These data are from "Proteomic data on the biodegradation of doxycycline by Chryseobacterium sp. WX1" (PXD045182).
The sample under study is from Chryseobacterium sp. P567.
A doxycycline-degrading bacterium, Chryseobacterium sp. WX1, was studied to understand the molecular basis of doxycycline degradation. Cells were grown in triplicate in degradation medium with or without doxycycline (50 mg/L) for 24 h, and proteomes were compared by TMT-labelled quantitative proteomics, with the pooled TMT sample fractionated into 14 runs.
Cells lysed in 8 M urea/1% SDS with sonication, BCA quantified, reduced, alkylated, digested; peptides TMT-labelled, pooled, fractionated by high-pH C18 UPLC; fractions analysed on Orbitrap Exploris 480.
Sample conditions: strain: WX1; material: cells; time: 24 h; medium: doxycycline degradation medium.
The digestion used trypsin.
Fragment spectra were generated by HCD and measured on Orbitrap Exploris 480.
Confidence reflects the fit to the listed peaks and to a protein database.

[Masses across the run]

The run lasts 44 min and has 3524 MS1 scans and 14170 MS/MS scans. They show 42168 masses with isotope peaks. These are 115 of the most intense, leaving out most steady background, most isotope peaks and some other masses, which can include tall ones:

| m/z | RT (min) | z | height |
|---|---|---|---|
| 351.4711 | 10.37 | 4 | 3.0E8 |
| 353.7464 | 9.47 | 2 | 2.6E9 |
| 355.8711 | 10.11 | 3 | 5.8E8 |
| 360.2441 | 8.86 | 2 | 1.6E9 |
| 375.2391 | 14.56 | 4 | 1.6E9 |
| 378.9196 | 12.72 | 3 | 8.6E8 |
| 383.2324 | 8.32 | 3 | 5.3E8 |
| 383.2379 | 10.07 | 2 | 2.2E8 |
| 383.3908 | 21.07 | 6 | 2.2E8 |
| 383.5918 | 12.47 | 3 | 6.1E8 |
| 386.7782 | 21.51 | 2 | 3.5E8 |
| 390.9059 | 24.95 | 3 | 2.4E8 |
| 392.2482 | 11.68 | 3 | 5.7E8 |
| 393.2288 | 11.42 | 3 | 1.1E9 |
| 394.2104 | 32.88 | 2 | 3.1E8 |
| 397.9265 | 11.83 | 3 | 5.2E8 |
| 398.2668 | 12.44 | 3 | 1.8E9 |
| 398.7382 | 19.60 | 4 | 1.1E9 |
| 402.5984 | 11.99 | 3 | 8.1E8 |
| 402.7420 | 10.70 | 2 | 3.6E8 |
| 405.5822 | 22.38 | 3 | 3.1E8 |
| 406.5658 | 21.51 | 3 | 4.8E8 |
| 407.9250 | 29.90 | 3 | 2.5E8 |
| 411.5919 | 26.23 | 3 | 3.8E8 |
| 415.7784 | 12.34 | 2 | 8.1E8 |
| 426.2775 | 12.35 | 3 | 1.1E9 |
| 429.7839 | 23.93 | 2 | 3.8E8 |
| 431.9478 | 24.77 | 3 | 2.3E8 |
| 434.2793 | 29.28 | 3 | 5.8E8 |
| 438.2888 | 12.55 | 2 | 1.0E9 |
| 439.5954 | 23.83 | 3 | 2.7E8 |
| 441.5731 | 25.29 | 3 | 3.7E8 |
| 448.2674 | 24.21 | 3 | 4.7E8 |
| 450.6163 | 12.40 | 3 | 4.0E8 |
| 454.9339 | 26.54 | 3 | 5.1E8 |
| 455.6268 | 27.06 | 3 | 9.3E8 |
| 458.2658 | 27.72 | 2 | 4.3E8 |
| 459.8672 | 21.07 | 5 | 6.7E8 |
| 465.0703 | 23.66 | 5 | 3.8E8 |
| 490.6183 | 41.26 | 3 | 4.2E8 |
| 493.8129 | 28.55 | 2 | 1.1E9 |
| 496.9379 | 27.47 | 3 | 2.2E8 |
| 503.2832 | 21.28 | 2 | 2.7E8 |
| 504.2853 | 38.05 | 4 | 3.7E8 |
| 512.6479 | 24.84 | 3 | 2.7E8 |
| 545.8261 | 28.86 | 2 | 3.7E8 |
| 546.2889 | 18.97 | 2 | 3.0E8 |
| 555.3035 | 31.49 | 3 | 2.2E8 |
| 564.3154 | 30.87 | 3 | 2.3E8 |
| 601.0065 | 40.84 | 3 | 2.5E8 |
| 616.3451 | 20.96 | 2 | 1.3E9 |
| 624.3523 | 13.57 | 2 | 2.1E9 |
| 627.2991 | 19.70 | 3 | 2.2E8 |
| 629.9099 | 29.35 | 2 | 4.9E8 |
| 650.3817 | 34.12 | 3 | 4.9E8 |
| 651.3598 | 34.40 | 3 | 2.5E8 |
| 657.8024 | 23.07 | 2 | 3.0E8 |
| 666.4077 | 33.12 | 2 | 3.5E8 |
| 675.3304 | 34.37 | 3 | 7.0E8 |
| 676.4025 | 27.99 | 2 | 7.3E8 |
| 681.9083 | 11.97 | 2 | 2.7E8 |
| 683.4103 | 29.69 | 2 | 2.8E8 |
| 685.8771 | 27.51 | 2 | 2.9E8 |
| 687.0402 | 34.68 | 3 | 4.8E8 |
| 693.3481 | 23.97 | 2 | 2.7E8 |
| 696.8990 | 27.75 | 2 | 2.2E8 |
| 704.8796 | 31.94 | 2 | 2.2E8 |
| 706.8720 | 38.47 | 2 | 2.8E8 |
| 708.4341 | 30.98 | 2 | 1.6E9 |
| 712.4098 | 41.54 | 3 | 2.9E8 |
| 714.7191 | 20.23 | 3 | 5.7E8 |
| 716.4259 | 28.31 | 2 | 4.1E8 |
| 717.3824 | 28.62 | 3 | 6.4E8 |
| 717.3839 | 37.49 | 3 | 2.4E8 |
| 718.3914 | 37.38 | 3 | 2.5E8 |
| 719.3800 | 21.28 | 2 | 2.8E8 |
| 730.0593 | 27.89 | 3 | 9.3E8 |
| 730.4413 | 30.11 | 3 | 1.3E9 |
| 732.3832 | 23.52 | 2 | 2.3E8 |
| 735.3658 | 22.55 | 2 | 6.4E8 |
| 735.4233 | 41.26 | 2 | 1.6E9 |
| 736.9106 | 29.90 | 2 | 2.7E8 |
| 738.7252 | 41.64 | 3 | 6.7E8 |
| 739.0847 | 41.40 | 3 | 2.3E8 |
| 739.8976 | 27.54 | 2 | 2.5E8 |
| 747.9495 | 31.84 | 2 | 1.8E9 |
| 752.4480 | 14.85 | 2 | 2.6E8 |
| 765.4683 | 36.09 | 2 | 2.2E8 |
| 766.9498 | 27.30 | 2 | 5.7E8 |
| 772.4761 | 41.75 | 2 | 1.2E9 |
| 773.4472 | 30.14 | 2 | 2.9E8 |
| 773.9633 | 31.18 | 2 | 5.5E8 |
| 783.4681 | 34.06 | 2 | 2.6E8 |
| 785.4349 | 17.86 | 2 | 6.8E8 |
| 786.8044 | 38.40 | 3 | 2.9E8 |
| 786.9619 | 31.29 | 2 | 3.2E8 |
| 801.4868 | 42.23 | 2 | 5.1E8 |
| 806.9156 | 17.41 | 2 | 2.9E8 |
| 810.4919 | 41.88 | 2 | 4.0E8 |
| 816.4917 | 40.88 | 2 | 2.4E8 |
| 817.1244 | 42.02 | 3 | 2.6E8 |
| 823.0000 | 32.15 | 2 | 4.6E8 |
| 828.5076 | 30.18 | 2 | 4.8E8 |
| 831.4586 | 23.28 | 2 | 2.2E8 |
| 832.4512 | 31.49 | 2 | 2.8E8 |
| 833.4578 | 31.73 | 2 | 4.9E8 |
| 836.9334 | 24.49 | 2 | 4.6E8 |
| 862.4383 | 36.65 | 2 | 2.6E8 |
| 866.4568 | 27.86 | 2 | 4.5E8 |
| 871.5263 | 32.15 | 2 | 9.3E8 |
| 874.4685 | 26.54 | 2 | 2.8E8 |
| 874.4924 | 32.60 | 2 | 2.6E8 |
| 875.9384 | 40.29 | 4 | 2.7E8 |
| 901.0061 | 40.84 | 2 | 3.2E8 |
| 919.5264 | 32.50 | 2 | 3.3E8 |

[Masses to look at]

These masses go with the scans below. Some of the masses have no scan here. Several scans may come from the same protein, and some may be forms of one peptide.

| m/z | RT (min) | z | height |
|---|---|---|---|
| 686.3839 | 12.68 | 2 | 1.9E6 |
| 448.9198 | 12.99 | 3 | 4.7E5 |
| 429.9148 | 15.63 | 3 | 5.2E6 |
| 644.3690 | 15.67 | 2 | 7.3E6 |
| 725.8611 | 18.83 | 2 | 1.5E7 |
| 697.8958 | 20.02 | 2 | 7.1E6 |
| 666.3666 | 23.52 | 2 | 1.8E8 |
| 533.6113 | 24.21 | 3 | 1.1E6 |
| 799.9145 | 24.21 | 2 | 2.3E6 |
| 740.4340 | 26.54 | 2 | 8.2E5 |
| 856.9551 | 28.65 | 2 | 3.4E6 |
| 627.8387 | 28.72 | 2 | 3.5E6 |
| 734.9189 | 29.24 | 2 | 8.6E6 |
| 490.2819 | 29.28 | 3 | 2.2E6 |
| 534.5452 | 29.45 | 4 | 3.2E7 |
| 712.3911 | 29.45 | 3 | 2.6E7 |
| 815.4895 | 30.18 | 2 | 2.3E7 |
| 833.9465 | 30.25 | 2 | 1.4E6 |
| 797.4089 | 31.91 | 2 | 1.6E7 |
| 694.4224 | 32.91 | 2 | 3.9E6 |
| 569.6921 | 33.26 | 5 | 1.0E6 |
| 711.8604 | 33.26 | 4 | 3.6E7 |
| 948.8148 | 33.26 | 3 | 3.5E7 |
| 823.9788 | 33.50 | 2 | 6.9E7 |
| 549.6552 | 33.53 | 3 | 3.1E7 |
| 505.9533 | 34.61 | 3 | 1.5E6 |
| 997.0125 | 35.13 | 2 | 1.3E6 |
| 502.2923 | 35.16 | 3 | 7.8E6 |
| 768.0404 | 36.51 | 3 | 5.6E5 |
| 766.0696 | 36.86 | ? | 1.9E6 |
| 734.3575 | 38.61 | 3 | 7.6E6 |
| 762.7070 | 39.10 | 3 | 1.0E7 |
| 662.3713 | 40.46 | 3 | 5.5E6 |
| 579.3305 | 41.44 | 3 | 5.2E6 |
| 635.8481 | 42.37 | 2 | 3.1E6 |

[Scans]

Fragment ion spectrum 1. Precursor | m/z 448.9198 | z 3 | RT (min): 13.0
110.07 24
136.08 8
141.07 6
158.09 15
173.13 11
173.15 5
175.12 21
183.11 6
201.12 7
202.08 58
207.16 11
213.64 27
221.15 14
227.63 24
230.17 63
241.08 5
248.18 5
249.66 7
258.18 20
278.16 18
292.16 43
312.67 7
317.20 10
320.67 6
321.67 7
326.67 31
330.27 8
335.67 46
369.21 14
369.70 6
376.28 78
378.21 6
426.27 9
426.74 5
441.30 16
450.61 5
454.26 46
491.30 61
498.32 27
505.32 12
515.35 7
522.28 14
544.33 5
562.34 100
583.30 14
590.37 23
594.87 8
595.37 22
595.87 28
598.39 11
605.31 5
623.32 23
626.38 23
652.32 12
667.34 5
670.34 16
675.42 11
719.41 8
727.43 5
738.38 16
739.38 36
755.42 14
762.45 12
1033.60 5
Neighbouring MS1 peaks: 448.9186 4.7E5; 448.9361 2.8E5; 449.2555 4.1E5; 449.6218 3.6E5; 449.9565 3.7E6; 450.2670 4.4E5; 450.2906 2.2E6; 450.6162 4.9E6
Proposed sequence: [TMT6plex]-SHESIGEK[TMT6plex] (very likely, 90%)
Annotated peaks:
- immonium H, 110.07
- int(SI-CO), 173.13
- int(SI-H2O), 183.11
- int(SI), 201.12
- b2²⁺, 227.63
- tag ion, 230.17
- b3²⁺, 292.16
- b1, 317.20
- b4-H2O²⁺, 326.67
- b4²⁺, 335.67
- y1, 376.28
- a2, 426.27
- b2, 454.26
- y2, 505.32
- y3-H2O, 544.33
- y3, 562.34
- b3, 583.30
- b4-H2O, 652.32
- b4, 670.34
- y4, 675.42
- y5, 762.45

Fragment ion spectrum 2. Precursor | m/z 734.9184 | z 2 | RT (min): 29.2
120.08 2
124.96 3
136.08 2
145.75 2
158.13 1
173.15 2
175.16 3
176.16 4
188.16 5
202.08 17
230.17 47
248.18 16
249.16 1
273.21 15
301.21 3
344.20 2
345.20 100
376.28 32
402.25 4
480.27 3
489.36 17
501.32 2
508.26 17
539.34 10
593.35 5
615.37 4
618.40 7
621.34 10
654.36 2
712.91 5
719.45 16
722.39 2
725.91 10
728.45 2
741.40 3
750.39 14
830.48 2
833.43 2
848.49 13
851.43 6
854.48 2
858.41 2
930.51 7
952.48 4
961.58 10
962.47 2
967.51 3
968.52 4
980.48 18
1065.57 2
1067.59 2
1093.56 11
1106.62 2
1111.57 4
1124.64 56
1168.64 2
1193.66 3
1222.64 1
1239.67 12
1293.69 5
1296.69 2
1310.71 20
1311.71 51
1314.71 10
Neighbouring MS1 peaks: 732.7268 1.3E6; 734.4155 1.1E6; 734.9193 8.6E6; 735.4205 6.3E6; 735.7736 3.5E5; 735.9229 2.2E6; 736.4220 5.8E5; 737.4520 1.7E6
Proposed sequence: [TMT6plex]-N[Deamidated]YIETEIK[TMT6plex] (near certain, 99%)
Annotated peaks:
- immonium Y, 136.08
- tag ion, 230.17
- b1, 345.20
- y1, 376.28
- a2, 480.27
- y2, 489.36
- b2, 508.26
- a3, 593.35
- y3, 618.40
- b3, 621.34
- y4, 719.45
- a4, 722.39
- precursor-H2O²⁺, 725.91
- b4, 750.39
- y5-H2O, 830.48
- b5-H2O, 833.43
- y5, 848.49
- b5, 851.43
- a6, 952.48
- y6, 961.58
- b6-H2O, 962.47
- b6, 980.48
- a7, 1065.57
- b7, 1093.56
- y7-H2O, 1106.62
- y7, 1124.64

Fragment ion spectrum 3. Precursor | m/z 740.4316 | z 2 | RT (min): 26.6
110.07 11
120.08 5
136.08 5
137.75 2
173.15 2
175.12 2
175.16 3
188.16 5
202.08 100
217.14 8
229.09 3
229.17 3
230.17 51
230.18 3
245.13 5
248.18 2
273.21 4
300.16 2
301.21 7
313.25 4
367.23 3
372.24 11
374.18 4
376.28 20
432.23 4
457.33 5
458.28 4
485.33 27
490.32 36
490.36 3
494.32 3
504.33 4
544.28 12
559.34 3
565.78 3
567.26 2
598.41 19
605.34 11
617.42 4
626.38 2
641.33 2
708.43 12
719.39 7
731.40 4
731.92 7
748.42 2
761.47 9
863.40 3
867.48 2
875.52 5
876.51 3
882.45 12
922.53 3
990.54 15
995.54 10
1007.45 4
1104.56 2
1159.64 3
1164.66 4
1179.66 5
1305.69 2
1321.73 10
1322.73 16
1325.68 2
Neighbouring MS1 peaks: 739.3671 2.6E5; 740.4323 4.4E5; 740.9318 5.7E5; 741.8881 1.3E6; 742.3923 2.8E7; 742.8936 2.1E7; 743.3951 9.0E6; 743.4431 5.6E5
Proposed sequence: [TMT6plex]-AALIYNDNK[TMT6plex] (toss-up, 60%); alternatively [TMT6plex]-AALIYNNDK[TMT6plex] (long shot, 15%); alternatively other (long shot, 25%)
Annotated peaks (best match):
- immonium Y, 136.08
- tag ion, 230.17
- a1, 273.21
- b1, 301.21
- b2, 372.24
- y1, 376.28
- a3, 457.33
- b3, 485.33
- y2, 490.32
- b4, 598.41
- y3, 605.34
- y4, 719.39
- precursor-NH3²⁺, 731.92
- b5, 761.47
- b6, 875.52
- y5, 882.45
- b7, 990.54
- y6, 995.54
- y8, 1179.66

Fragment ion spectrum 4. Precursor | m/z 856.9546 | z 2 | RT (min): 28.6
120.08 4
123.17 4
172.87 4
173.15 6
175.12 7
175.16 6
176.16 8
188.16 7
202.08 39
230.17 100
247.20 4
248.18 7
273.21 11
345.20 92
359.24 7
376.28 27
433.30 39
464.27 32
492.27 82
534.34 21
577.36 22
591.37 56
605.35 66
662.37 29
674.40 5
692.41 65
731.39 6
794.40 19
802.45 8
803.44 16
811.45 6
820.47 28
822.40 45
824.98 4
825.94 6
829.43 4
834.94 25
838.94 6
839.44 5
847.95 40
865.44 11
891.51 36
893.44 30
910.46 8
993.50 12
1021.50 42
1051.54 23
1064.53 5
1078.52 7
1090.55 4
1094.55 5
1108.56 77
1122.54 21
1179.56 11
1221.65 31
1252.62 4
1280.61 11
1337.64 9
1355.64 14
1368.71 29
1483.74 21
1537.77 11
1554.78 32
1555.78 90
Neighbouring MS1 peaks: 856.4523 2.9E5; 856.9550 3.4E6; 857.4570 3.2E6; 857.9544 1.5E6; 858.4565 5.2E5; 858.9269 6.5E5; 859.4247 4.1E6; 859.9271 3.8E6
Proposed sequence: [TMT6plex]-DFLGC[Carbamidomethyl]AQTGTGK[TMT6plex] (near certain, 99%)
Annotated peaks:
- immonium F, 120.08
- tag ion, 230.17
- b1, 345.20
- y1, 376.28
- y2, 433.30
- a2, 464.27
- b2, 492.27
- y3, 534.34
- a3, 577.36
- y4, 591.37
- b3, 605.35
- b4, 662.37
- y5-H2O, 674.40
- y5, 692.41
- a5, 794.40
- y6-NH3, 803.44
- y6, 820.47
- b5, 822.40
- precursor-H2O²⁺, 847.95
- a6, 865.44
- y7, 891.51
- b6, 893.44
- a7, 993.50
- b7, 1021.50
- y8, 1051.54
- y9-H2O, 1090.55
- a8, 1094.55
- y9, 1108.56
- b8, 1122.54
- b9, 1179.56
- y10, 1221.65
- a10, 1252.62
- b10, 1280.61
- b11, 1337.64
- y11, 1368.71

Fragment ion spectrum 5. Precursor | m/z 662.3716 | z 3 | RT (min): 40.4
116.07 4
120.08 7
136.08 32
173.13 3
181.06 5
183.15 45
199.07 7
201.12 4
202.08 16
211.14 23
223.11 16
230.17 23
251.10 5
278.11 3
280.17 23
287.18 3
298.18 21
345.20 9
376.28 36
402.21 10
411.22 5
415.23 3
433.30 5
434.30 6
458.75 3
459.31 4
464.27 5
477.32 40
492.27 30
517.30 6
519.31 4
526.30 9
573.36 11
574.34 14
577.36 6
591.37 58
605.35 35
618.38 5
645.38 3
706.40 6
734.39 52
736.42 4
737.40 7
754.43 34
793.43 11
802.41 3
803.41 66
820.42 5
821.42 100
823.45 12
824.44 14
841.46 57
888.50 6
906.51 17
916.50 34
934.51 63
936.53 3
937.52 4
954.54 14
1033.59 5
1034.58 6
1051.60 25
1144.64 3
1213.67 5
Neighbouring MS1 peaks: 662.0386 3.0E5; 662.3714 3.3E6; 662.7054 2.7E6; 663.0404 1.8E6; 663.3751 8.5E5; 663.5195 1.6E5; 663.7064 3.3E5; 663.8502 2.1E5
Proposed sequence: [TMT6plex]-DFIESLPLSYNTK[TMT6plex] (near certain, 99%)
Annotated peaks:
- immonium F, 120.08
- immonium Y, 136.08
- int(SL-CO), 173.13
- int(LP-CO), 183.15
- int(SL), 201.12
- int(LP), 211.14
- int(SY-CO), 223.11
- tag ion, 230.17
- int(SY), 251.10
- int(YN), 278.11
- int(SLP-H2O), 280.17
- y3-H2O²⁺, 287.18
- int(SLP), 298.18
- b1, 345.20
- y1, 376.28
- y2-H2O, 459.31
- a2, 464.27
- y2, 477.32
- b2, 492.27
- y7-H2O²⁺, 517.30
- y7²⁺, 526.30
- y3-H2O, 573.36
- y3-NH3, 574.34
- a3, 577.36
- y3, 591.37
- b3, 605.35
- a4, 706.40
- b4, 734.39
- y4-H2O, 736.42
- y4-NH3, 737.40
- y4, 754.43
- a5, 793.43
- b5-H2O, 803.41
- b5, 821.42
- y5-H2O, 823.45
- y5-NH3, 824.44
- y5, 841.46
- a6, 906.51
- b6-H2O, 916.50
- b6, 934.51
- y6-H2O, 936.53
- y6-NH3, 937.52
- y6, 954.54
- y7-H2O, 1033.59
- y7-NH3, 1034.58
- y7, 1051.60
- b8, 1144.64
- b9-H2O, 1213.67

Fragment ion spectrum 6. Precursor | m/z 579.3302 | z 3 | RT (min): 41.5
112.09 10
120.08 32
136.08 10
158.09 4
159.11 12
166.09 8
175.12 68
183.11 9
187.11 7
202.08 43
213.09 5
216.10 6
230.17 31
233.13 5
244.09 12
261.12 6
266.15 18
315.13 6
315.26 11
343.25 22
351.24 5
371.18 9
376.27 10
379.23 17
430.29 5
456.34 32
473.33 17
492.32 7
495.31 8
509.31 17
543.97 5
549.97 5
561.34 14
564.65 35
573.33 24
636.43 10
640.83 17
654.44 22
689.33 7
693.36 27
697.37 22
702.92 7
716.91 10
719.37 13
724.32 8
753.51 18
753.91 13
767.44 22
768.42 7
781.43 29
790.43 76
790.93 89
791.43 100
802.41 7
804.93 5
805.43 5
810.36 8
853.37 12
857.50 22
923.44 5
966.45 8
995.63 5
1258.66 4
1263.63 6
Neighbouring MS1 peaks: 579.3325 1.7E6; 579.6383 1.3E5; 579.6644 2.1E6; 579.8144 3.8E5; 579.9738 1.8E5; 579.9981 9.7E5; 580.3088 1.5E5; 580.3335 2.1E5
Proposed sequence: [TMT6plex]-LLPTVIEVTSQER plus a sodium ion in place of a proton (+21.982 Da), site not determined (very likely, 90%)
Annotated peaks:
- immonium R-NH3, 112.09
- y1-NH3, 158.09
- y1, 175.12
- tag ion, 230.17
- a1, 315.26
- b1, 343.25
- b2, 456.34
- precursor-H2O³⁺, 573.33
- b4-H2O, 636.43
- y11²⁺, 640.83
- b4, 654.44
- y12²⁺, 697.37
- y6, 719.37
- b5, 753.51
- y7-NH3, 853.37
- y8-NH3, 966.45
- y11-NH3, 1263.63

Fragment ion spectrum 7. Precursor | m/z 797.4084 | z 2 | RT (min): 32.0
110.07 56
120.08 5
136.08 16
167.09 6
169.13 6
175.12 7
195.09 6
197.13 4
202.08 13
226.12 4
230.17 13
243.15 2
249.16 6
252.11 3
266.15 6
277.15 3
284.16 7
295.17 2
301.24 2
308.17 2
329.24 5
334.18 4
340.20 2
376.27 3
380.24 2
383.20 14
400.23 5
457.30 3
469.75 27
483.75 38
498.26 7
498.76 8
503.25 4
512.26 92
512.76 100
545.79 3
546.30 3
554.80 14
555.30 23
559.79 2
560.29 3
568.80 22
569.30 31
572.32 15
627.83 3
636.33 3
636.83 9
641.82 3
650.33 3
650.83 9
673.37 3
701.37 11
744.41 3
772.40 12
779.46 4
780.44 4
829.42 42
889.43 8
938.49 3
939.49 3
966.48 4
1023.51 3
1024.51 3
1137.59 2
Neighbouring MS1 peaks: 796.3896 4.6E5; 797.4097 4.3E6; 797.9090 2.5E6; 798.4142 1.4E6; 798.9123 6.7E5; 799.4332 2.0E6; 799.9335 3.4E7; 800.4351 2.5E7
Proposed sequence: [TMT6plex]-VQDEAGHGLYLY (near certain, 99%)
Annotated peaks:
- immonium H, 110.07
- immonium Y, 136.08
- int(GH-CO), 167.09
- int(GH), 195.09
- tag ion, 230.17
- int(GHG), 252.11
- y2-H2O, 277.15
- y2, 295.17
- a1, 301.24
- int(HGL), 308.17
- b1, 329.24
- int(GLY), 334.18
- y6²⁺, 383.20
- b2, 457.30
- b7²⁺, 483.75
- b8-H2O²⁺, 503.25
- b8²⁺, 512.26
- b8²⁺ iso1, 512.76
- b3-NH3, 555.30
- b9-H2O²⁺, 559.79
- b9-H2O²⁺ iso1, 560.29
- b9²⁺, 568.80
- b9²⁺ iso1, 569.30
- b3, 572.32
- b10²⁺, 650.33
- a4, 673.37
- b4, 701.37
- a5, 744.41
- b5, 772.40
- b6, 829.42
- a7, 938.49
- a7 iso1, 939.49
- b7, 966.48
- b8, 1023.51
- b8 iso1, 1024.51

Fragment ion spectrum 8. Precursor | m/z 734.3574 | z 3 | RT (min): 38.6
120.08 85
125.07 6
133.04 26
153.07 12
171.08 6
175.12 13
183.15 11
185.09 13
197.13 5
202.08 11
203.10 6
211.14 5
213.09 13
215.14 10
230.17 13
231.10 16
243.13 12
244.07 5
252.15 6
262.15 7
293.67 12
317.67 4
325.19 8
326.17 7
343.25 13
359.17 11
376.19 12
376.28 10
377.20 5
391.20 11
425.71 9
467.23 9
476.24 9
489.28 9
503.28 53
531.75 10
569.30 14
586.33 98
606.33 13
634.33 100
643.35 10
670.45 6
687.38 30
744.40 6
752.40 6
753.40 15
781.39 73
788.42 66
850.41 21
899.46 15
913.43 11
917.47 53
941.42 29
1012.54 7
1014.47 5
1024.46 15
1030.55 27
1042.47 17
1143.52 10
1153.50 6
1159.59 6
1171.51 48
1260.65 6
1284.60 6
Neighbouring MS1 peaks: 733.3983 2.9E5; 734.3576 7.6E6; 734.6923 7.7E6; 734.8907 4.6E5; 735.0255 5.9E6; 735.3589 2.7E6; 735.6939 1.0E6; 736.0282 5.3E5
Proposed sequence: [TMT6plex]-IC[Carbamidomethyl]MFC[Carbamidomethyl]TELETTPINSR (near certain, 99%)
Annotated peaks:
- immonium F, 120.08
- immonium C(cam), 133.04
- y1, 175.12
- int(PI-CO), 183.15
- int(TT-H2O), 185.09
- int(TT), 203.10
- int(PI), 211.14
- int(TE-H2O), 213.09
- int(EL-CO), 215.14
- tag ion, 230.17
- int(TE), 231.10
- int(EL), 243.13
- y2, 262.15
- y5²⁺, 293.67
- int(PIN), 325.19
- b1, 343.25
- y3-NH3, 359.17
- y3, 376.19
- y4, 489.28
- b2, 503.28
- y5-NH3, 569.30
- y5, 586.33
- a3, 606.33
- b3, 634.33
- y6, 687.38
- a4, 753.40
- b4, 781.39
- y7, 788.42
- y8-H2O, 899.46
- a5, 913.43
- y8, 917.47
- b5, 941.42
- y9-H2O, 1012.54
- b6-H2O, 1024.46
- y9, 1030.55
- b6, 1042.47
- a7, 1143.52
- b7-H2O, 1153.50
- y10, 1159.59
- b7, 1171.51
- y11, 1260.65
- b8, 1284.60

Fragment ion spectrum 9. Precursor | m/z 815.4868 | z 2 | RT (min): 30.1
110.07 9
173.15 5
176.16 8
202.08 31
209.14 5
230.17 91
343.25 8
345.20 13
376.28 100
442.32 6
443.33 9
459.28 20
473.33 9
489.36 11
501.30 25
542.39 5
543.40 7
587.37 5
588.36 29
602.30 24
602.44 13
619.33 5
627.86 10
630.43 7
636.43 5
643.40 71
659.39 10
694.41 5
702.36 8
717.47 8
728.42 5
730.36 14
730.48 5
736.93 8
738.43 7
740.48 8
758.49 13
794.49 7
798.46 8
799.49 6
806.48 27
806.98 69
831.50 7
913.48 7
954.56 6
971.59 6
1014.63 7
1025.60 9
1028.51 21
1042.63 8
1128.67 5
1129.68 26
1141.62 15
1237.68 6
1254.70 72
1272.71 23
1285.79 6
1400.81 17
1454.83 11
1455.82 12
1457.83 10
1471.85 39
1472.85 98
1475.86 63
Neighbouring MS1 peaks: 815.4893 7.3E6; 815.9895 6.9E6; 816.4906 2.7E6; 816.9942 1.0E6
Proposed sequence: [TMT6plex]-DRPIIFAPDK[TMT6plex] (toss-up, 50%); alternatively other (toss-up, 50%)
Annotated peaks:
- tag ion, 230.17
- b1, 345.20
- y1, 376.28
- b2, 501.30
- y3, 588.36
- b9²⁺, 627.86
- y9²⁺, 643.40
- y4, 659.39
- b4-NH3, 694.41
- precursor-NH3²⁺, 806.98
- b6-NH3, 954.56
- b6, 971.59
- y7-H2O, 1014.63
- b7-NH3, 1025.60
- b7, 1042.63
- y8, 1129.68
- b9-NH3, 1237.68
- b9, 1254.70
- y9, 1285.79

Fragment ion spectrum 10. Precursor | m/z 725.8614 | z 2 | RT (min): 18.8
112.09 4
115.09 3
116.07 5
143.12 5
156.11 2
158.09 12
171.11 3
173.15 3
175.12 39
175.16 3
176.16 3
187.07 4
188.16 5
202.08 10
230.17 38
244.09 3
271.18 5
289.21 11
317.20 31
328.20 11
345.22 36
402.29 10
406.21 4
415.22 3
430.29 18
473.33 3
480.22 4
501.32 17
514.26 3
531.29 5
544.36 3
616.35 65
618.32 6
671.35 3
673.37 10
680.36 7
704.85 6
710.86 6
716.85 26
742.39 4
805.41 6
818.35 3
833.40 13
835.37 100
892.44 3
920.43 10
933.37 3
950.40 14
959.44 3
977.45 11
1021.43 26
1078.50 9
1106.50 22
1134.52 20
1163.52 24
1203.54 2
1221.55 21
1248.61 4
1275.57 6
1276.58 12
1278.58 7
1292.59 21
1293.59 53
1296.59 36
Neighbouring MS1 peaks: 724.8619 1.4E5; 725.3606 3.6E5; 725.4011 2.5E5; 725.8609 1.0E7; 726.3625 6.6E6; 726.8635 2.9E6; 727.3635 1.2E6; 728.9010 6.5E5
Proposed sequence: [TMT6plex]-SLADGC[Carbamidomethyl]SGEGLR (near certain, 99%)
Annotated peaks:
- immonium R-NH3, 112.09
- int(GL-CO), 143.12
- y1-NH3, 158.09
- int(GL), 171.11
- y1, 175.12
- int(AD), 187.07
- tag ion, 230.17
- int(ADG), 244.09
- y2-NH3, 271.18
- a1, 289.21
- b1, 317.20
- y3-NH3, 328.20
- y3, 345.22
- a2, 402.29
- b2, 430.29
- a3, 473.33
- b3, 501.32
- y5-NH3, 514.26
- y5, 531.29
- b4, 616.35
- y6, 618.32
- b5, 673.37
- precursor-H2O²⁺, 716.85
- a6, 805.41
- y8-NH3, 818.35
- b6, 833.40
- y8, 835.37
- a7, 892.44
- b7, 920.43
- y9-NH3, 933.37
- y9, 950.40
- b8-H2O, 959.44
- b8, 977.45
- y10, 1021.43
- a9, 1078.50
- b9, 1106.50
- y11, 1134.52
- b10, 1163.52

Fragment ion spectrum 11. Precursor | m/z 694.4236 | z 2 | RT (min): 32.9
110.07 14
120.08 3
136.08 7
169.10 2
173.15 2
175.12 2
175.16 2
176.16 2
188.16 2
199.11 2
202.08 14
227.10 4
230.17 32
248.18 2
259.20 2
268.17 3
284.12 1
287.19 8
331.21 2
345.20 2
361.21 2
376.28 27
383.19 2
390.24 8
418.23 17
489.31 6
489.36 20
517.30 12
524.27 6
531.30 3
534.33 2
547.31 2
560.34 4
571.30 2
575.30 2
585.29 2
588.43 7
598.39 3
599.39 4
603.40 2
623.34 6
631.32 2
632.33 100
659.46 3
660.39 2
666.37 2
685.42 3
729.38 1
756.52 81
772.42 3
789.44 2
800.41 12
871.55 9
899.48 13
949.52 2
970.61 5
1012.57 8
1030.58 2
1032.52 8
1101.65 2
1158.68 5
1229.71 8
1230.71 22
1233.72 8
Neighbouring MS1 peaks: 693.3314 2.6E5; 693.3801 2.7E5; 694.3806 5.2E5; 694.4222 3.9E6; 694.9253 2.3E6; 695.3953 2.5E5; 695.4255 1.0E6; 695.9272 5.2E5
Proposed sequence: [TMT6plex]-GMVDPAVLK[TMT6plex] (near certain, 99%)
Annotated peaks:
- int(PA), 169.10
- tag ion, 230.17
- a1, 259.20
- int(PAV), 268.17
- int(DPA), 284.12
- b1, 287.19
- y1, 376.28
- int(VDPA), 383.19
- a2, 390.24
- b2, 418.23
- a3, 489.31
- y2, 489.36
- b3, 517.30
- y3, 588.43
- b4, 632.33
- y4, 659.46
- precursor-H2O²⁺, 685.42
- b5, 729.38
- y5, 756.52
- a6, 772.42
- b6, 800.41
- b7, 899.48
- y7, 970.61
- b8, 1012.57
- y8, 1101.65

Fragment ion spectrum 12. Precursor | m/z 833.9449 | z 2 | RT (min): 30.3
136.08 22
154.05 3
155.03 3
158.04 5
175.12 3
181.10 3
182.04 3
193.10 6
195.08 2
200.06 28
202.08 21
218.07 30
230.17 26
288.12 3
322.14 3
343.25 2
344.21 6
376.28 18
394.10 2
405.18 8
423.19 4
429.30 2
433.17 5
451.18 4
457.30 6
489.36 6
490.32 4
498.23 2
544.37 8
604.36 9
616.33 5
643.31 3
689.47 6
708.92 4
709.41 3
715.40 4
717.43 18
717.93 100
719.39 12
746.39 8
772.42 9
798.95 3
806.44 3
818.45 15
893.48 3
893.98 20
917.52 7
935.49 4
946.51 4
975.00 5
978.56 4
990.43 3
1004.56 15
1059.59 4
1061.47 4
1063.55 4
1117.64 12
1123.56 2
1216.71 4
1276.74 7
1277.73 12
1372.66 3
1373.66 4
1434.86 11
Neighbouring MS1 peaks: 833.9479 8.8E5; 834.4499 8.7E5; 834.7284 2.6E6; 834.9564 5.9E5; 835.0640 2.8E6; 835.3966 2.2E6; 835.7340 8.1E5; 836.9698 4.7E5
Proposed sequence: ETGYVLSVVDNNK[TMT6plex] (near certain, 99%)
Annotated peaks:
- immonium Y, 136.08
- tag ion, 230.17
- b3, 288.12
- int(TGY), 322.14
- y1, 376.28
- a4, 423.19
- b4-H2O, 433.17
- b4, 451.18
- y2, 490.32
- y3, 604.36
- y4, 719.39
- y5, 818.45
- y6, 917.52
- y7, 1004.56
- y8, 1117.64
- y9, 1216.71

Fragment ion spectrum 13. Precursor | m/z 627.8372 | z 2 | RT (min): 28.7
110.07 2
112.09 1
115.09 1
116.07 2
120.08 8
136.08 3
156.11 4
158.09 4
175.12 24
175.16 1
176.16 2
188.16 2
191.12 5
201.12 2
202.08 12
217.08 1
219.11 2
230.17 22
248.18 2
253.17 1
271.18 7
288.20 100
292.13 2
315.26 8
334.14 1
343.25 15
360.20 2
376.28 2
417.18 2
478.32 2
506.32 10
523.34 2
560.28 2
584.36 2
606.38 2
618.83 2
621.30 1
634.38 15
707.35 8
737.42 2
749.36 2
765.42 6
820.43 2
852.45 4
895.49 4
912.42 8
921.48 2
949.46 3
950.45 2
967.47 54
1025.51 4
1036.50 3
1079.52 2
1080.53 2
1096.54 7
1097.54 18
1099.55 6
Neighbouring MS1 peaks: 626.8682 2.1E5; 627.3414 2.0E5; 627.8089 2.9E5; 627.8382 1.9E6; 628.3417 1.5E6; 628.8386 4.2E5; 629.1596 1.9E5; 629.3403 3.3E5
Proposed sequence: [TMT6plex]-LYQMSDIR (near certain, 99%)
Annotated peaks:
- immonium R-NH3, 112.09
- immonium Y, 136.08
- y1-NH3, 158.09
- y1, 175.12
- tag ion, 230.17
- y2-NH3, 271.18
- y2, 288.20
- int(YQ), 292.13
- a1, 315.26
- b1, 343.25
- a2, 478.32
- b2, 506.32
- a3, 606.38
- precursor-H2O²⁺, 618.83
- y5, 621.30
- b3, 634.38
- a4, 737.42
- y6, 749.36
- b4, 765.42
- b5, 852.45
- y7, 912.42
- b6-H2O, 949.46
- b6-NH3, 950.45
- b6, 967.47

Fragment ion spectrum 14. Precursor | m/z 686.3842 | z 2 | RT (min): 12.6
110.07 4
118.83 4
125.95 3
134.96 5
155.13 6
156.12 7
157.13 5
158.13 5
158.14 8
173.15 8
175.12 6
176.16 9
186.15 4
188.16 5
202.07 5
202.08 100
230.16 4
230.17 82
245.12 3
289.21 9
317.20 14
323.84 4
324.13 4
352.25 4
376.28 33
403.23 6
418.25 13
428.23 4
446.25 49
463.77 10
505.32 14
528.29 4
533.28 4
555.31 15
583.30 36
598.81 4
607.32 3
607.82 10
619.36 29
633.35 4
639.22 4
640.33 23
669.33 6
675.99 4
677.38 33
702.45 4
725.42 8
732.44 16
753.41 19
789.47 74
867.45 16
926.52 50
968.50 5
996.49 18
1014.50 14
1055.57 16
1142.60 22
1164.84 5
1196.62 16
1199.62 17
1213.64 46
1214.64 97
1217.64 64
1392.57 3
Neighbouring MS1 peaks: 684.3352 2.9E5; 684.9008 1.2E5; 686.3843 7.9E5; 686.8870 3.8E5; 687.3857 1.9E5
Proposed sequence: [TMT6plex]-SEHGLNEK[TMT6plex] (near certain, 99%)
Annotated peaks:
- immonium H, 110.07
- tag ion, 230.17
- a1, 289.21
- b1, 317.20
- int(EHG), 324.13
- y1, 376.28
- a2, 418.25
- b2-H2O, 428.23
- b2, 446.25
- y6²⁺, 463.77
- y2, 505.32
- y7²⁺, 528.29
- a3, 555.31
- b3, 583.30
- y3, 619.36
- b4, 640.33
- precursor-H2O²⁺, 677.38
- a5, 725.42
- y4, 732.44
- b5, 753.41
- y5, 789.47
- b6, 867.45
- y6, 926.52
- a7, 968.50
- b7, 996.49
- y7, 1055.57

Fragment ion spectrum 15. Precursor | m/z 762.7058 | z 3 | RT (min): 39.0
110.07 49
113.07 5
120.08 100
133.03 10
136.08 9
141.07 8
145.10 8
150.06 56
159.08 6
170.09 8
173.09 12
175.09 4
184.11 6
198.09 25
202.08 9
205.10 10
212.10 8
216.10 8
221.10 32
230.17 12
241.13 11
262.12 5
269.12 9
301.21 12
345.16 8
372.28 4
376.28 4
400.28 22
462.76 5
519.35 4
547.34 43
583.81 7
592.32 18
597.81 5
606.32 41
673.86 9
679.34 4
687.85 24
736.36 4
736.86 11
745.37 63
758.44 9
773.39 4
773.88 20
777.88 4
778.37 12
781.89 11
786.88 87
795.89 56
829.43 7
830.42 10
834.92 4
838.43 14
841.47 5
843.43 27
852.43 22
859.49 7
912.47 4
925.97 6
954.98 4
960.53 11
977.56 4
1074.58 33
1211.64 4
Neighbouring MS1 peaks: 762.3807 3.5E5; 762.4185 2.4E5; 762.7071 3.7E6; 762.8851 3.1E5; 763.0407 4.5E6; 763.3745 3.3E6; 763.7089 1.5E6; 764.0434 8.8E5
Proposed sequence: [TMT6plex]-AVFPNTTNHYDTLFGGTAM (near certain, 99%)
Annotated peaks:
- immonium H, 110.07
- immonium F, 120.08
- immonium Y, 136.08
- int(GT-H2O), 141.07
- int(TA-CO), 145.10
- y1, 150.06
- int(GT), 159.08
- int(TA), 173.09
- int(PN-CO), 184.11
- int(NT-H2O), 198.09
- int(FG), 205.10
- int(PN), 212.10
- int(NT), 216.10
- y2, 221.10
- tag ion, 230.17
- int(FGG), 262.12
- b1, 301.21
- a2, 372.28
- b2, 400.28
- a3, 519.35
- b3, 547.34
- b9-NH3²⁺, 597.81
- b9²⁺, 606.32
- b10-NH3²⁺, 679.34
- b10²⁺, 687.85
- b11-H2O²⁺, 736.36
- b11-NH3²⁺, 736.86
- b11²⁺, 745.37
- b5, 758.44
- b12-H2O²⁺, 786.88
- b12²⁺, 795.89
- b6-H2O, 841.47
- b13-H2O²⁺, 843.43
- b13²⁺, 852.43
- b6, 859.49
- b14²⁺, 925.97
- b7, 960.53
- b8, 1074.58
- b9, 1211.64

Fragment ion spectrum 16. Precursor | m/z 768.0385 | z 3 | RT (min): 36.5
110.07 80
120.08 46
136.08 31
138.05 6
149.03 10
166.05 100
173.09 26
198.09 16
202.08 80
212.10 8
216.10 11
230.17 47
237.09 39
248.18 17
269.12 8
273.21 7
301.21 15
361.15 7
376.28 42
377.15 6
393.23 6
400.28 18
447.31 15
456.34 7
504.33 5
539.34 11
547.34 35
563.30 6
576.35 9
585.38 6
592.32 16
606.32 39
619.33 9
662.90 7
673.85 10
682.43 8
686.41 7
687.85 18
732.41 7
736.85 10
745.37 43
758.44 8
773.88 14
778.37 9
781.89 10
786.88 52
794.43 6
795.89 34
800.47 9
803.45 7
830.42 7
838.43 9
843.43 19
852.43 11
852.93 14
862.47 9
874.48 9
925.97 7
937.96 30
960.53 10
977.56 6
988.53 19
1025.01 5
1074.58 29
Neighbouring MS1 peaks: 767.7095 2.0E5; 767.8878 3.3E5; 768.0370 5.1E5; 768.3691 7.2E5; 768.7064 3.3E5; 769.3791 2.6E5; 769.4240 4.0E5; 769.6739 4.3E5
Against scan 15, the neutral mass is about 16.00 Da heavier. The peaks in common include scan 15's b7, b8, b9²⁺, b10²⁺, b11²⁺, b12²⁺, b13²⁺ and b14²⁺. Moved by the same mass: that scan's y1 to 166.05, y2 to 237.09.
Proposed sequence: [TMT6plex]-AVFPNTTNHYDTLFGGTAM[Oxidation] (near certain, 99%)
Annotated peaks:
- immonium H, 110.07
- immonium F, 120.08
- immonium Y, 136.08
- y1, 166.05
- y2-CH4SO, 173.09
- int(NT-H2O), 198.09
- int(PN), 212.10
- int(NT), 216.10
- tag ion, 230.17
- y2, 237.09
- a1, 273.21
- b1, 301.21
- y4-H2O, 377.15
- b2, 400.28
- b3, 547.34
- b9²⁺, 606.32
- b10²⁺, 687.85
- b11-NH3²⁺, 736.85
- b11²⁺, 745.37
- b5, 758.44
- b12-H2O²⁺, 786.88
- b12²⁺, 795.89
- b13-H2O²⁺, 843.43
- b13²⁺, 852.43
- b13²⁺ iso1, 852.93
- b14²⁺, 925.97
- b7, 960.53
- b17-NH3²⁺, 1025.01
- b8, 1074.58

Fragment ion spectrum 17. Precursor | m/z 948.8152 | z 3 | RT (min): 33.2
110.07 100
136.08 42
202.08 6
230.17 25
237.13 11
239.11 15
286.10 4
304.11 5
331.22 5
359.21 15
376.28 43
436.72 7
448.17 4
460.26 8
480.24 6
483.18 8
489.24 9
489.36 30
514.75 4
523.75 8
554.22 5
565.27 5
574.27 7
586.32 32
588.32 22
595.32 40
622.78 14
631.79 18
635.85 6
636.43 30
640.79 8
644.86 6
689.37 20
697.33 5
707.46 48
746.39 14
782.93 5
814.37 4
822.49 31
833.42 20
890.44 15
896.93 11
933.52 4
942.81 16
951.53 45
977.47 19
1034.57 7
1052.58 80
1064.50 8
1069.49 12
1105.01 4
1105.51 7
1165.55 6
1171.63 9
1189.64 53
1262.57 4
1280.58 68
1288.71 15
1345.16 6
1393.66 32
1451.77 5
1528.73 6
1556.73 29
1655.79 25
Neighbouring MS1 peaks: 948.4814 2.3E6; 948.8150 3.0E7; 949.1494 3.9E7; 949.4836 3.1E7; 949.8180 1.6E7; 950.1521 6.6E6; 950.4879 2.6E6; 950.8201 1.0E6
Proposed sequence: [TMT6plex]-ETQTGSGSSTDLYVHTEDAFLK[TMT6plex] (near certain, 99%)
Annotated peaks:
- immonium H, 110.07
- immonium Y, 136.08
- tag ion, 230.17
- int(VH), 237.13
- int(HT), 239.11
- int(STD-H2O), 286.10
- int(STD), 304.11
- a1, 331.22
- b1, 359.21
- y1, 376.28
- b2, 460.26
- int(HTED), 483.18
- y2, 489.36
- y8-H2O²⁺, 586.32
- b3, 588.32
- y8²⁺, 595.32
- y9-H2O²⁺, 635.85
- y3, 636.43
- y9²⁺, 644.86
- b4, 689.37
- y4, 707.46
- b5, 746.39
- y11²⁺, 782.93
- y5, 822.49
- b6, 833.42
- b7, 890.44
- b15²⁺, 896.93
- y6-H2O, 933.52
- precursor-H2O³⁺, 942.81
- y6, 951.53
- b8, 977.47
- y7-H2O, 1034.57
- y7, 1052.58
- b9, 1064.50
- b18²⁺, 1069.49
- b19²⁺, 1105.01
- b19²⁺ iso1, 1105.51
- b10, 1165.55
- y8-H2O, 1171.63
- y8, 1189.64
- b11-H2O, 1262.57
- b11, 1280.58
- y9, 1288.71
- b12, 1393.66
- y10, 1451.77
- a13, 1528.73
- b13, 1556.73
- b14, 1655.79

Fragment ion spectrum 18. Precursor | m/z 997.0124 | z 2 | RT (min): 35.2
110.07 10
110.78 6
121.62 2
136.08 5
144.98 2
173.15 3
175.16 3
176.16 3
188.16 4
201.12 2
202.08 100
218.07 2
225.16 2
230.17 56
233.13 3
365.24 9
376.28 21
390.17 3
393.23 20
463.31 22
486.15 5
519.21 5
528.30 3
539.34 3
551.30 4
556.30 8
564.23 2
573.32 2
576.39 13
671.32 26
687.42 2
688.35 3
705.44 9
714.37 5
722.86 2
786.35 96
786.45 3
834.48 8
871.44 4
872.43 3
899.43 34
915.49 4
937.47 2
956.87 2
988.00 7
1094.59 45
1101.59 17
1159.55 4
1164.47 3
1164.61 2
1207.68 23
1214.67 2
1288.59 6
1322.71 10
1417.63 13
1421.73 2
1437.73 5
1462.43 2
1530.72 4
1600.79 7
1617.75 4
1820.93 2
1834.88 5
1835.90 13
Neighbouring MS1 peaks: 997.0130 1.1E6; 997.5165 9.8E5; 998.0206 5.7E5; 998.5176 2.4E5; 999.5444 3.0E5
Proposed sequence: [TMT6plex]-YYDDLPYEEISK[TMT6plex] (near certain, 99%)
Annotated peaks:
- immonium Y, 136.08
- int(IS), 201.12
- tag ion, 230.17
- a1, 365.24
- y1, 376.28
- int(PYE), 390.17
- b1, 393.23
- y2, 463.31
- int(PYEE), 519.21
- a2, 528.30
- b2, 556.30
- y3, 576.39
- b3, 671.32
- y4, 705.44
- b4, 786.35
- y5, 834.48
- a5, 871.44
- b5, 899.43
- precursor-H2O²⁺, 988.00
- y7, 1094.59
- b7, 1159.55
- y8, 1207.68
- b8, 1288.59
- y9, 1322.71
- b9, 1417.63
- y10, 1437.73
- b10, 1530.72
- y11, 1600.79
- b11, 1617.75

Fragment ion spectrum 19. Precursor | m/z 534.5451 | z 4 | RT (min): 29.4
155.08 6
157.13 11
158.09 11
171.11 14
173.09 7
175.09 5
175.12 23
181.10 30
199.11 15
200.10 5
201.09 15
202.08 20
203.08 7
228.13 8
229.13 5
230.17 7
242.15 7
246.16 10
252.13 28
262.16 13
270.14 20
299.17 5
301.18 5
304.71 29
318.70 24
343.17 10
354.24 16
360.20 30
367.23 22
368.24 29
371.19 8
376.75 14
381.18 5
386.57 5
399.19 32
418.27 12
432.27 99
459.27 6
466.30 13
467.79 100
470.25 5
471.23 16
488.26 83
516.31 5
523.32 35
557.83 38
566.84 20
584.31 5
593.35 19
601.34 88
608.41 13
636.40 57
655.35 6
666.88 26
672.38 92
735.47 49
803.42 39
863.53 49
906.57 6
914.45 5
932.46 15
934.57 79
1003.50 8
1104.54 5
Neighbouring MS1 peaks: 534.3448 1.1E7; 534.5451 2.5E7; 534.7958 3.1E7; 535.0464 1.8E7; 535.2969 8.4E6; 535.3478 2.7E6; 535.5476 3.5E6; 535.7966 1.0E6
Proposed sequence: [TMT6plex]-HVGIVQAPTAEMALQNAR (near certain, 99%)
Annotated peaks:
- int(TA-H2O), 155.08
- y1-NH3, 158.09
- int(GI), 171.11
- int(TA), 173.09
- int(MA-CO), 175.09
- y1, 175.12
- int(PT-H2O), 181.10
- int(PT), 199.11
- int(QA), 200.10
- int(AE), 201.09
- int(MA), 203.08
- int(VQ), 228.13
- y2-NH3, 229.13
- tag ion, 230.17
- int(LQ), 242.15
- y2, 246.16
- int(APT-H2O), 252.13
- b3²⁺, 262.16
- int(APT), 270.14
- int(VQA), 299.17
- y5²⁺, 301.18
- b4²⁺, 318.70
- y3-NH3, 343.17
- y3, 360.20
- b1, 367.23
- b5²⁺, 368.24
- int(PTAE), 399.19
- b6²⁺, 432.27
- b7-NH3²⁺, 459.27
- b2, 466.30
- b7²⁺, 467.79
- y4-H2O, 470.25
- y4-NH3, 471.23
- y4, 488.26
- b8²⁺, 516.31
- b3, 523.32
- b9-H2O²⁺, 557.83
- b9²⁺, 566.84
- y5-NH3, 584.31
- b10-H2O²⁺, 593.35
- y5, 601.34
- a4, 608.41
- b4, 636.40
- y6-NH3, 655.35
- b11²⁺, 666.88
- y6, 672.38
- b5, 735.47
- y7, 803.42
- b6, 863.53
- a7, 906.57
- y8-H2O, 914.45
- y8, 932.46
- b7, 934.57
- y9, 1003.50
- y10, 1104.54

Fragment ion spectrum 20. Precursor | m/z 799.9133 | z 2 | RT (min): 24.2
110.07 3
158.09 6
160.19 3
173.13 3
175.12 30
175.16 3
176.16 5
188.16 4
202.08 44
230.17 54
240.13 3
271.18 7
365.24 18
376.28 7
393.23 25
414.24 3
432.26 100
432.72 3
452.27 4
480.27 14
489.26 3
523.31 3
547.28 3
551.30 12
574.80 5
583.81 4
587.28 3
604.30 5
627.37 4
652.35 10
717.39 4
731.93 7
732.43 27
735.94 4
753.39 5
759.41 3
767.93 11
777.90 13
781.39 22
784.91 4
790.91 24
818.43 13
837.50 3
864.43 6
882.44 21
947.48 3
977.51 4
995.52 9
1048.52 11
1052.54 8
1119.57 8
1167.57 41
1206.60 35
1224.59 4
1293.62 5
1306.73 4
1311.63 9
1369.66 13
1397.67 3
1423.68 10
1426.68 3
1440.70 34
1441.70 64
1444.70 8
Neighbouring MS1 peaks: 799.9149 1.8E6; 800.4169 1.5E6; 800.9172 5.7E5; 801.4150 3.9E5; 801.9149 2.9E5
Proposed sequence: [TMT6plex]-YSATETLGDGSIR (near certain, 99%)
Annotated peaks:
- y1-NH3, 158.09
- y1, 175.12
- tag ion, 230.17
- y2-NH3, 271.18
- a1, 365.24
- b1, 393.23
- y4-H2O, 414.24
- y4, 432.26
- a2, 452.27
- b2, 480.27
- a3, 523.31
- y5, 547.28
- b3, 551.30
- y6-NH3, 587.28
- y6, 604.30
- b4, 652.35
- y7, 717.39
- a5, 753.39
- b5, 781.39
- precursor-H2O²⁺, 790.91
- y8, 818.43
- b6-H2O, 864.43
- b6, 882.44
- y9, 947.48
- b7-H2O, 977.51
- b7, 995.52
- y10, 1048.52
- b8, 1052.54
- y11, 1119.57
- b9, 1167.57
- y12, 1206.60
- b10, 1224.59
- b11-H2O, 1293.62
- b11, 1311.63

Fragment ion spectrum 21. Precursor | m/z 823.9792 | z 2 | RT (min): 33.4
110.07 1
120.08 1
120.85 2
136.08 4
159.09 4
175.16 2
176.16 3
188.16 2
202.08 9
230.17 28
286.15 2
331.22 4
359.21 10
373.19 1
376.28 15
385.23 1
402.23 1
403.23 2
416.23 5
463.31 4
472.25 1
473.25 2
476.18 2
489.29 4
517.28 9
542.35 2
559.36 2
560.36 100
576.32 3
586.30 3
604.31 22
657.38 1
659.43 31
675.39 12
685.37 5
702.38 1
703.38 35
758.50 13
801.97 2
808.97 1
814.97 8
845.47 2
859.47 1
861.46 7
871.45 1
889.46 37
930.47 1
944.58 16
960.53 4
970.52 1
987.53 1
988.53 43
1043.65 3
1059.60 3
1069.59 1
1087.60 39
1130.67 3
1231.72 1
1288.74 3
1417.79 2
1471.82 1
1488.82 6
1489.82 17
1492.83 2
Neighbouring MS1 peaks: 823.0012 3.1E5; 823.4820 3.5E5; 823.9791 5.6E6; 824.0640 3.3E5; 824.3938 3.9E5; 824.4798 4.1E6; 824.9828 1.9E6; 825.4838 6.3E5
Proposed sequence: [TMT6plex]-EGTSVWVVPSK[TMT6plex] (near certain, 99%)
Annotated peaks:
- immonium W, 159.09
- tag ion, 230.17
- int(VW), 286.15
- a1, 331.22
- b1, 359.21
- int(SVW), 373.19
- y1, 376.28
- int(VWV), 385.23
- b2, 416.23
- y2, 463.31
- int(SVWV), 472.25
- a3, 489.29
- b3, 517.28
- y3-H2O, 542.35
- y3, 560.36
- a4, 576.32
- b4-H2O, 586.30
- b4, 604.31
- y4, 659.43
- a5, 675.39
- b5-H2O, 685.37
- b5, 703.38
- y5, 758.50
- precursor-H2O²⁺, 814.97
- a6, 861.46
- b6-H2O, 871.45
- b6, 889.46
- y6, 944.58
- a7, 960.53
- b7-H2O, 970.52
- b7, 988.53
- a8, 1059.60
- b8-H2O, 1069.59
- b8, 1087.60
- y8, 1130.67
- y9, 1231.72
- y10, 1288.74

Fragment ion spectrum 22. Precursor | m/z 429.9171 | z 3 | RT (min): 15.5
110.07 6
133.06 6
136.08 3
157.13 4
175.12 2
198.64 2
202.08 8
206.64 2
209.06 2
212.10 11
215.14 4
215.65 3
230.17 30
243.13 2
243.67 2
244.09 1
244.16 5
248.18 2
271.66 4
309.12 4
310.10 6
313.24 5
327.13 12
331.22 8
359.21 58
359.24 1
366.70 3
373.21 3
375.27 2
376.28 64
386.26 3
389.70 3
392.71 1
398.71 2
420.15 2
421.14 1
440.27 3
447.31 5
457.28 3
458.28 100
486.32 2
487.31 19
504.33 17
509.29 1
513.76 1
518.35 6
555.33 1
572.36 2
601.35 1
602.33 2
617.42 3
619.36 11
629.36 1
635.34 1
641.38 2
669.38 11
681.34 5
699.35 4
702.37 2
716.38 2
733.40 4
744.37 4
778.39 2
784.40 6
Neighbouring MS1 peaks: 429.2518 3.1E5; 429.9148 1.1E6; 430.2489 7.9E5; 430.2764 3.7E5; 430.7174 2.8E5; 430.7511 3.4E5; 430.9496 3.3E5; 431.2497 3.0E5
Proposed sequence: [TMT6plex]-EVPNDQK[TMT6plex] (very likely, 90%)
Annotated peaks:
- int(PN), 212.10
- tag ion, 230.17
- int(DQ), 244.09
- y2-NH3²⁺, 244.16
- int(PND), 327.13
- a1, 331.22
- b1, 359.21
- y1, 376.28
- b2-H2O, 440.27
- b2, 458.28
- y2-H2O, 486.32
- y2-NH3, 487.31
- y2, 504.33
- b3, 555.33
- y3-H2O, 601.35
- y3-NH3, 602.33
- y3, 619.36
- a4, 641.38
- b4, 669.38
- y4-NH3, 716.38
- y4, 733.40
- b5, 784.40

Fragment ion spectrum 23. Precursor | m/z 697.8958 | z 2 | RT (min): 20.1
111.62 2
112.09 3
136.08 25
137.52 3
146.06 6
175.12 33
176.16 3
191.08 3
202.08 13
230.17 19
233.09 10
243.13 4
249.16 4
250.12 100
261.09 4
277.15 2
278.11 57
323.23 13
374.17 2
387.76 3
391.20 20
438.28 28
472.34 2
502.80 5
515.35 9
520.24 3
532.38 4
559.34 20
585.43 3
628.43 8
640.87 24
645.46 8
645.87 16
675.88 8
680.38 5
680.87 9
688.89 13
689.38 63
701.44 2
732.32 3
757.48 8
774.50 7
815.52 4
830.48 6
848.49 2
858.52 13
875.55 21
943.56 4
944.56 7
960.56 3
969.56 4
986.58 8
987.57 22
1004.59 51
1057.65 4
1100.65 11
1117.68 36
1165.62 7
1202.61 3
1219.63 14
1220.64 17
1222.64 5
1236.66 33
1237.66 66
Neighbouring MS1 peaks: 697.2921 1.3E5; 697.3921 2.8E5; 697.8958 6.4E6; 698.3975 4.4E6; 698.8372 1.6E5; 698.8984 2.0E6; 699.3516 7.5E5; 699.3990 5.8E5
Proposed sequence: NYIETEIK[TMT6plex]R (near certain, 99%)
Annotated peaks:
- immonium R-NH3, 112.09
- immonium Y, 136.08
- y1, 175.12
- tag ion, 230.17
- int(IE), 243.13
- int(YI-CO), 249.16
- a2, 250.12
- b2-NH3, 261.09
- int(YI), 277.15
- b2, 278.11
- b3-NH3, 374.17
- y4²⁺, 387.76
- b3, 391.20
- y5²⁺, 438.28
- y6²⁺, 502.80
- y2-NH3, 515.35
- b4, 520.24
- y2, 532.38
- y7²⁺, 559.34
- y3-NH3, 628.43
- y8²⁺, 640.87
- y3, 645.46
- precursor-H2O²⁺, 688.89
- precursor-NH3²⁺, 689.38
- int(TEIK[TMT6plex]), 701.44
- b6-H2O, 732.32
- y4-NH3, 757.48
- y4, 774.50
- y5-NH3, 858.52
- y5, 875.55
- y6-H2O, 986.58
- y6-NH3, 987.57
- y6, 1004.59
- y7-NH3, 1100.65
- y7, 1117.68

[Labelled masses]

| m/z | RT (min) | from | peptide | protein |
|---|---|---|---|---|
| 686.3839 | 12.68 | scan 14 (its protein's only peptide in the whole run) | [TMT6plex]-SEHGLNEK[TMT6plex] | Lipid-A-disaccharide synthase (A0A411DI20) (rests on one peptide) |
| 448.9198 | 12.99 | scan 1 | [TMT6plex]-SHESIGEK[TMT6plex] | Taurine catabolism dioxygenase TauD (A0A411DMK7) |
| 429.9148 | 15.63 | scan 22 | [TMT6plex]-EVPNDQK[TMT6plex] | pheS |
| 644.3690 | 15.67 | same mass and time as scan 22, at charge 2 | [TMT6plex]-EVPNDQK[TMT6plex] | pheS |
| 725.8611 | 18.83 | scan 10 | [TMT6plex]-SLADGC[Carbamidomethyl]SGEGLR | nadA |
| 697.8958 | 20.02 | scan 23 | NYIETEIK[TMT6plex]R | nusG |
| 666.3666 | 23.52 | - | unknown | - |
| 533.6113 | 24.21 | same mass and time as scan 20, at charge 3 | [TMT6plex]-YSATETLGDGSIR | 1,2-phenylacetyl-CoA epoxidase subunit A (A0A411DSI6) |
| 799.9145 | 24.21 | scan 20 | [TMT6plex]-YSATETLGDGSIR | 1,2-phenylacetyl-CoA epoxidase subunit A (A0A411DSI6) |
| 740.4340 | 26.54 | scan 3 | [TMT6plex]-AALIYNDNK[TMT6plex] (uncertain) | - |
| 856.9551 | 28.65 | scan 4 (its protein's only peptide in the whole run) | [TMT6plex]-DFLGC[Carbamidomethyl]AQTGTGK[TMT6plex] | DEAD-box ATP-dependent RNA helicase RhpA (A0A411DR20) (rests on one peptide) |
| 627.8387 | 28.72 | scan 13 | [TMT6plex]-LYQMSDIR | pheS |
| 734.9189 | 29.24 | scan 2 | [TMT6plex]-N[Deamidated]YIETEIK[TMT6plex] | nusG |
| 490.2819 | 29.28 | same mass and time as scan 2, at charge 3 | [TMT6plex]-N[Deamidated]YIETEIK[TMT6plex] | nusG |
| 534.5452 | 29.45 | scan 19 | [TMT6plex]-HVGIVQAPTAEMALQNAR | 1,2-phenylacetyl-CoA epoxidase subunit B (A0A411DSN4) |
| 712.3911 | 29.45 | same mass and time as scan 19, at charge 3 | [TMT6plex]-HVGIVQAPTAEMALQNAR | 1,2-phenylacetyl-CoA epoxidase subunit B (A0A411DSN4) |
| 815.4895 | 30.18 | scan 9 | [TMT6plex]-DRPIIFAPDK[TMT6plex] (uncertain) | nadA, if the peptide is right |
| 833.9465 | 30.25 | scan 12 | ETGYVLSVVDNNK[TMT6plex] | Nucleoid-associated protein (A0A411DJK3) |
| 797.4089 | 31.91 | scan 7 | [TMT6plex]-VQDEAGHGLYLY | 1,2-phenylacetyl-CoA epoxidase subunit A (A0A411DSI6) |
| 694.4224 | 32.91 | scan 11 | [TMT6plex]-GMVDPAVLK[TMT6plex] | pheS |
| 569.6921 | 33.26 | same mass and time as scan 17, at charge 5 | [TMT6plex]-ETQTGSGSSTDLYVHTEDAFLK[TMT6plex] | Taurine catabolism dioxygenase TauD (A0A411DMK7) |
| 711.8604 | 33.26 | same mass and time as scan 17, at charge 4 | [TMT6plex]-ETQTGSGSSTDLYVHTEDAFLK[TMT6plex] | Taurine catabolism dioxygenase TauD (A0A411DMK7) |
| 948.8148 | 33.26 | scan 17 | [TMT6plex]-ETQTGSGSSTDLYVHTEDAFLK[TMT6plex] | Taurine catabolism dioxygenase TauD (A0A411DMK7) |
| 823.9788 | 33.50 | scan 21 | [TMT6plex]-EGTSVWVVPSK[TMT6plex] | 1,2-phenylacetyl-CoA epoxidase subunit B (A0A411DSN4) |
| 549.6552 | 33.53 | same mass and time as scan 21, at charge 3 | [TMT6plex]-EGTSVWVVPSK[TMT6plex] | 1,2-phenylacetyl-CoA epoxidase subunit B (A0A411DSN4) |
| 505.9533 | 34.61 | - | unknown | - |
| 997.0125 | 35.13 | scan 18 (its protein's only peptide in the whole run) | [TMT6plex]-YYDDLPYEEISK[TMT6plex] | Sigma-70 family RNA polymerase sigma factor (A0AAD0Z1C3) (rests on one peptide) |
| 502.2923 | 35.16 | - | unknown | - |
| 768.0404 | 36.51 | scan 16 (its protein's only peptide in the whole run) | [TMT6plex]-AVFPNTTNHYDTLFGGTAM[Oxidation] | Acyl-CoA thioesterase (A0A411DIX3) (rests on one peptide) |
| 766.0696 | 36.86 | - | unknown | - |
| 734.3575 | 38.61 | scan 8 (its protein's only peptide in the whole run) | [TMT6plex]-IC[Carbamidomethyl]MFC[Carbamidomethyl]TELETTPINSR | General stress protein (A0A411DMW6) (rests on one peptide) |
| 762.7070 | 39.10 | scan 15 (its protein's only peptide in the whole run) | [TMT6plex]-AVFPNTTNHYDTLFGGTAM | Acyl-CoA thioesterase (A0A411DIX3) (rests on one peptide) |
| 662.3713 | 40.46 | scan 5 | [TMT6plex]-DFIESLPLSYNTK[TMT6plex] | Peptidase domain-containing ABC transporter (A0A411DSP6) |
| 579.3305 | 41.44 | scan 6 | [TMT6plex]-LLPTVIEVTSQER with a sodium ion in place of a proton (+21.982 Da) (unlocalised) | Taurine catabolism dioxygenase TauD (A0A411DMK7) |
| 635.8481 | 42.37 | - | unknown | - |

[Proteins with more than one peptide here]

- Scans 1, 6 and 17: 3 peptides of Taurine catabolism dioxygenase TauD (EU348_10555, A0A411DMK7, Chryseobacterium indologenes). These scans cover residues 17-29, 156-177 and 203-210 of its 365 residues.
- Scans 2 and 23: 2 peptides of Transcription termination/antitermination protein NusG (nusG, A0A0N0ZW52, Chryseobacterium indologenes). These scans cover residues 21-29 of its 180 residues.
- Scans 7 and 20: 2 peptides of 1,2-phenylacetyl-CoA epoxidase subunit A (EU348_20025, A0A411DSI6, Chryseobacterium indologenes). These scans cover residues 68-91 of its 312 residues.
- Scans 11, 13 and 22: 3 peptides of Phenylalanine--tRNA ligase alpha subunit (pheS, A0A411DQ78, Chryseobacterium indologenes). These scans cover residues 46-52, 280-288 and 313-320 of its 336 residues.
- Scans 19 and 21: 2 peptides of 1,2-phenylacetyl-CoA epoxidase subunit B (EU348_20030, A0A411DSN4, Chryseobacterium indologenes). These scans cover residues 21-38 and 46-56 of its 93 residues.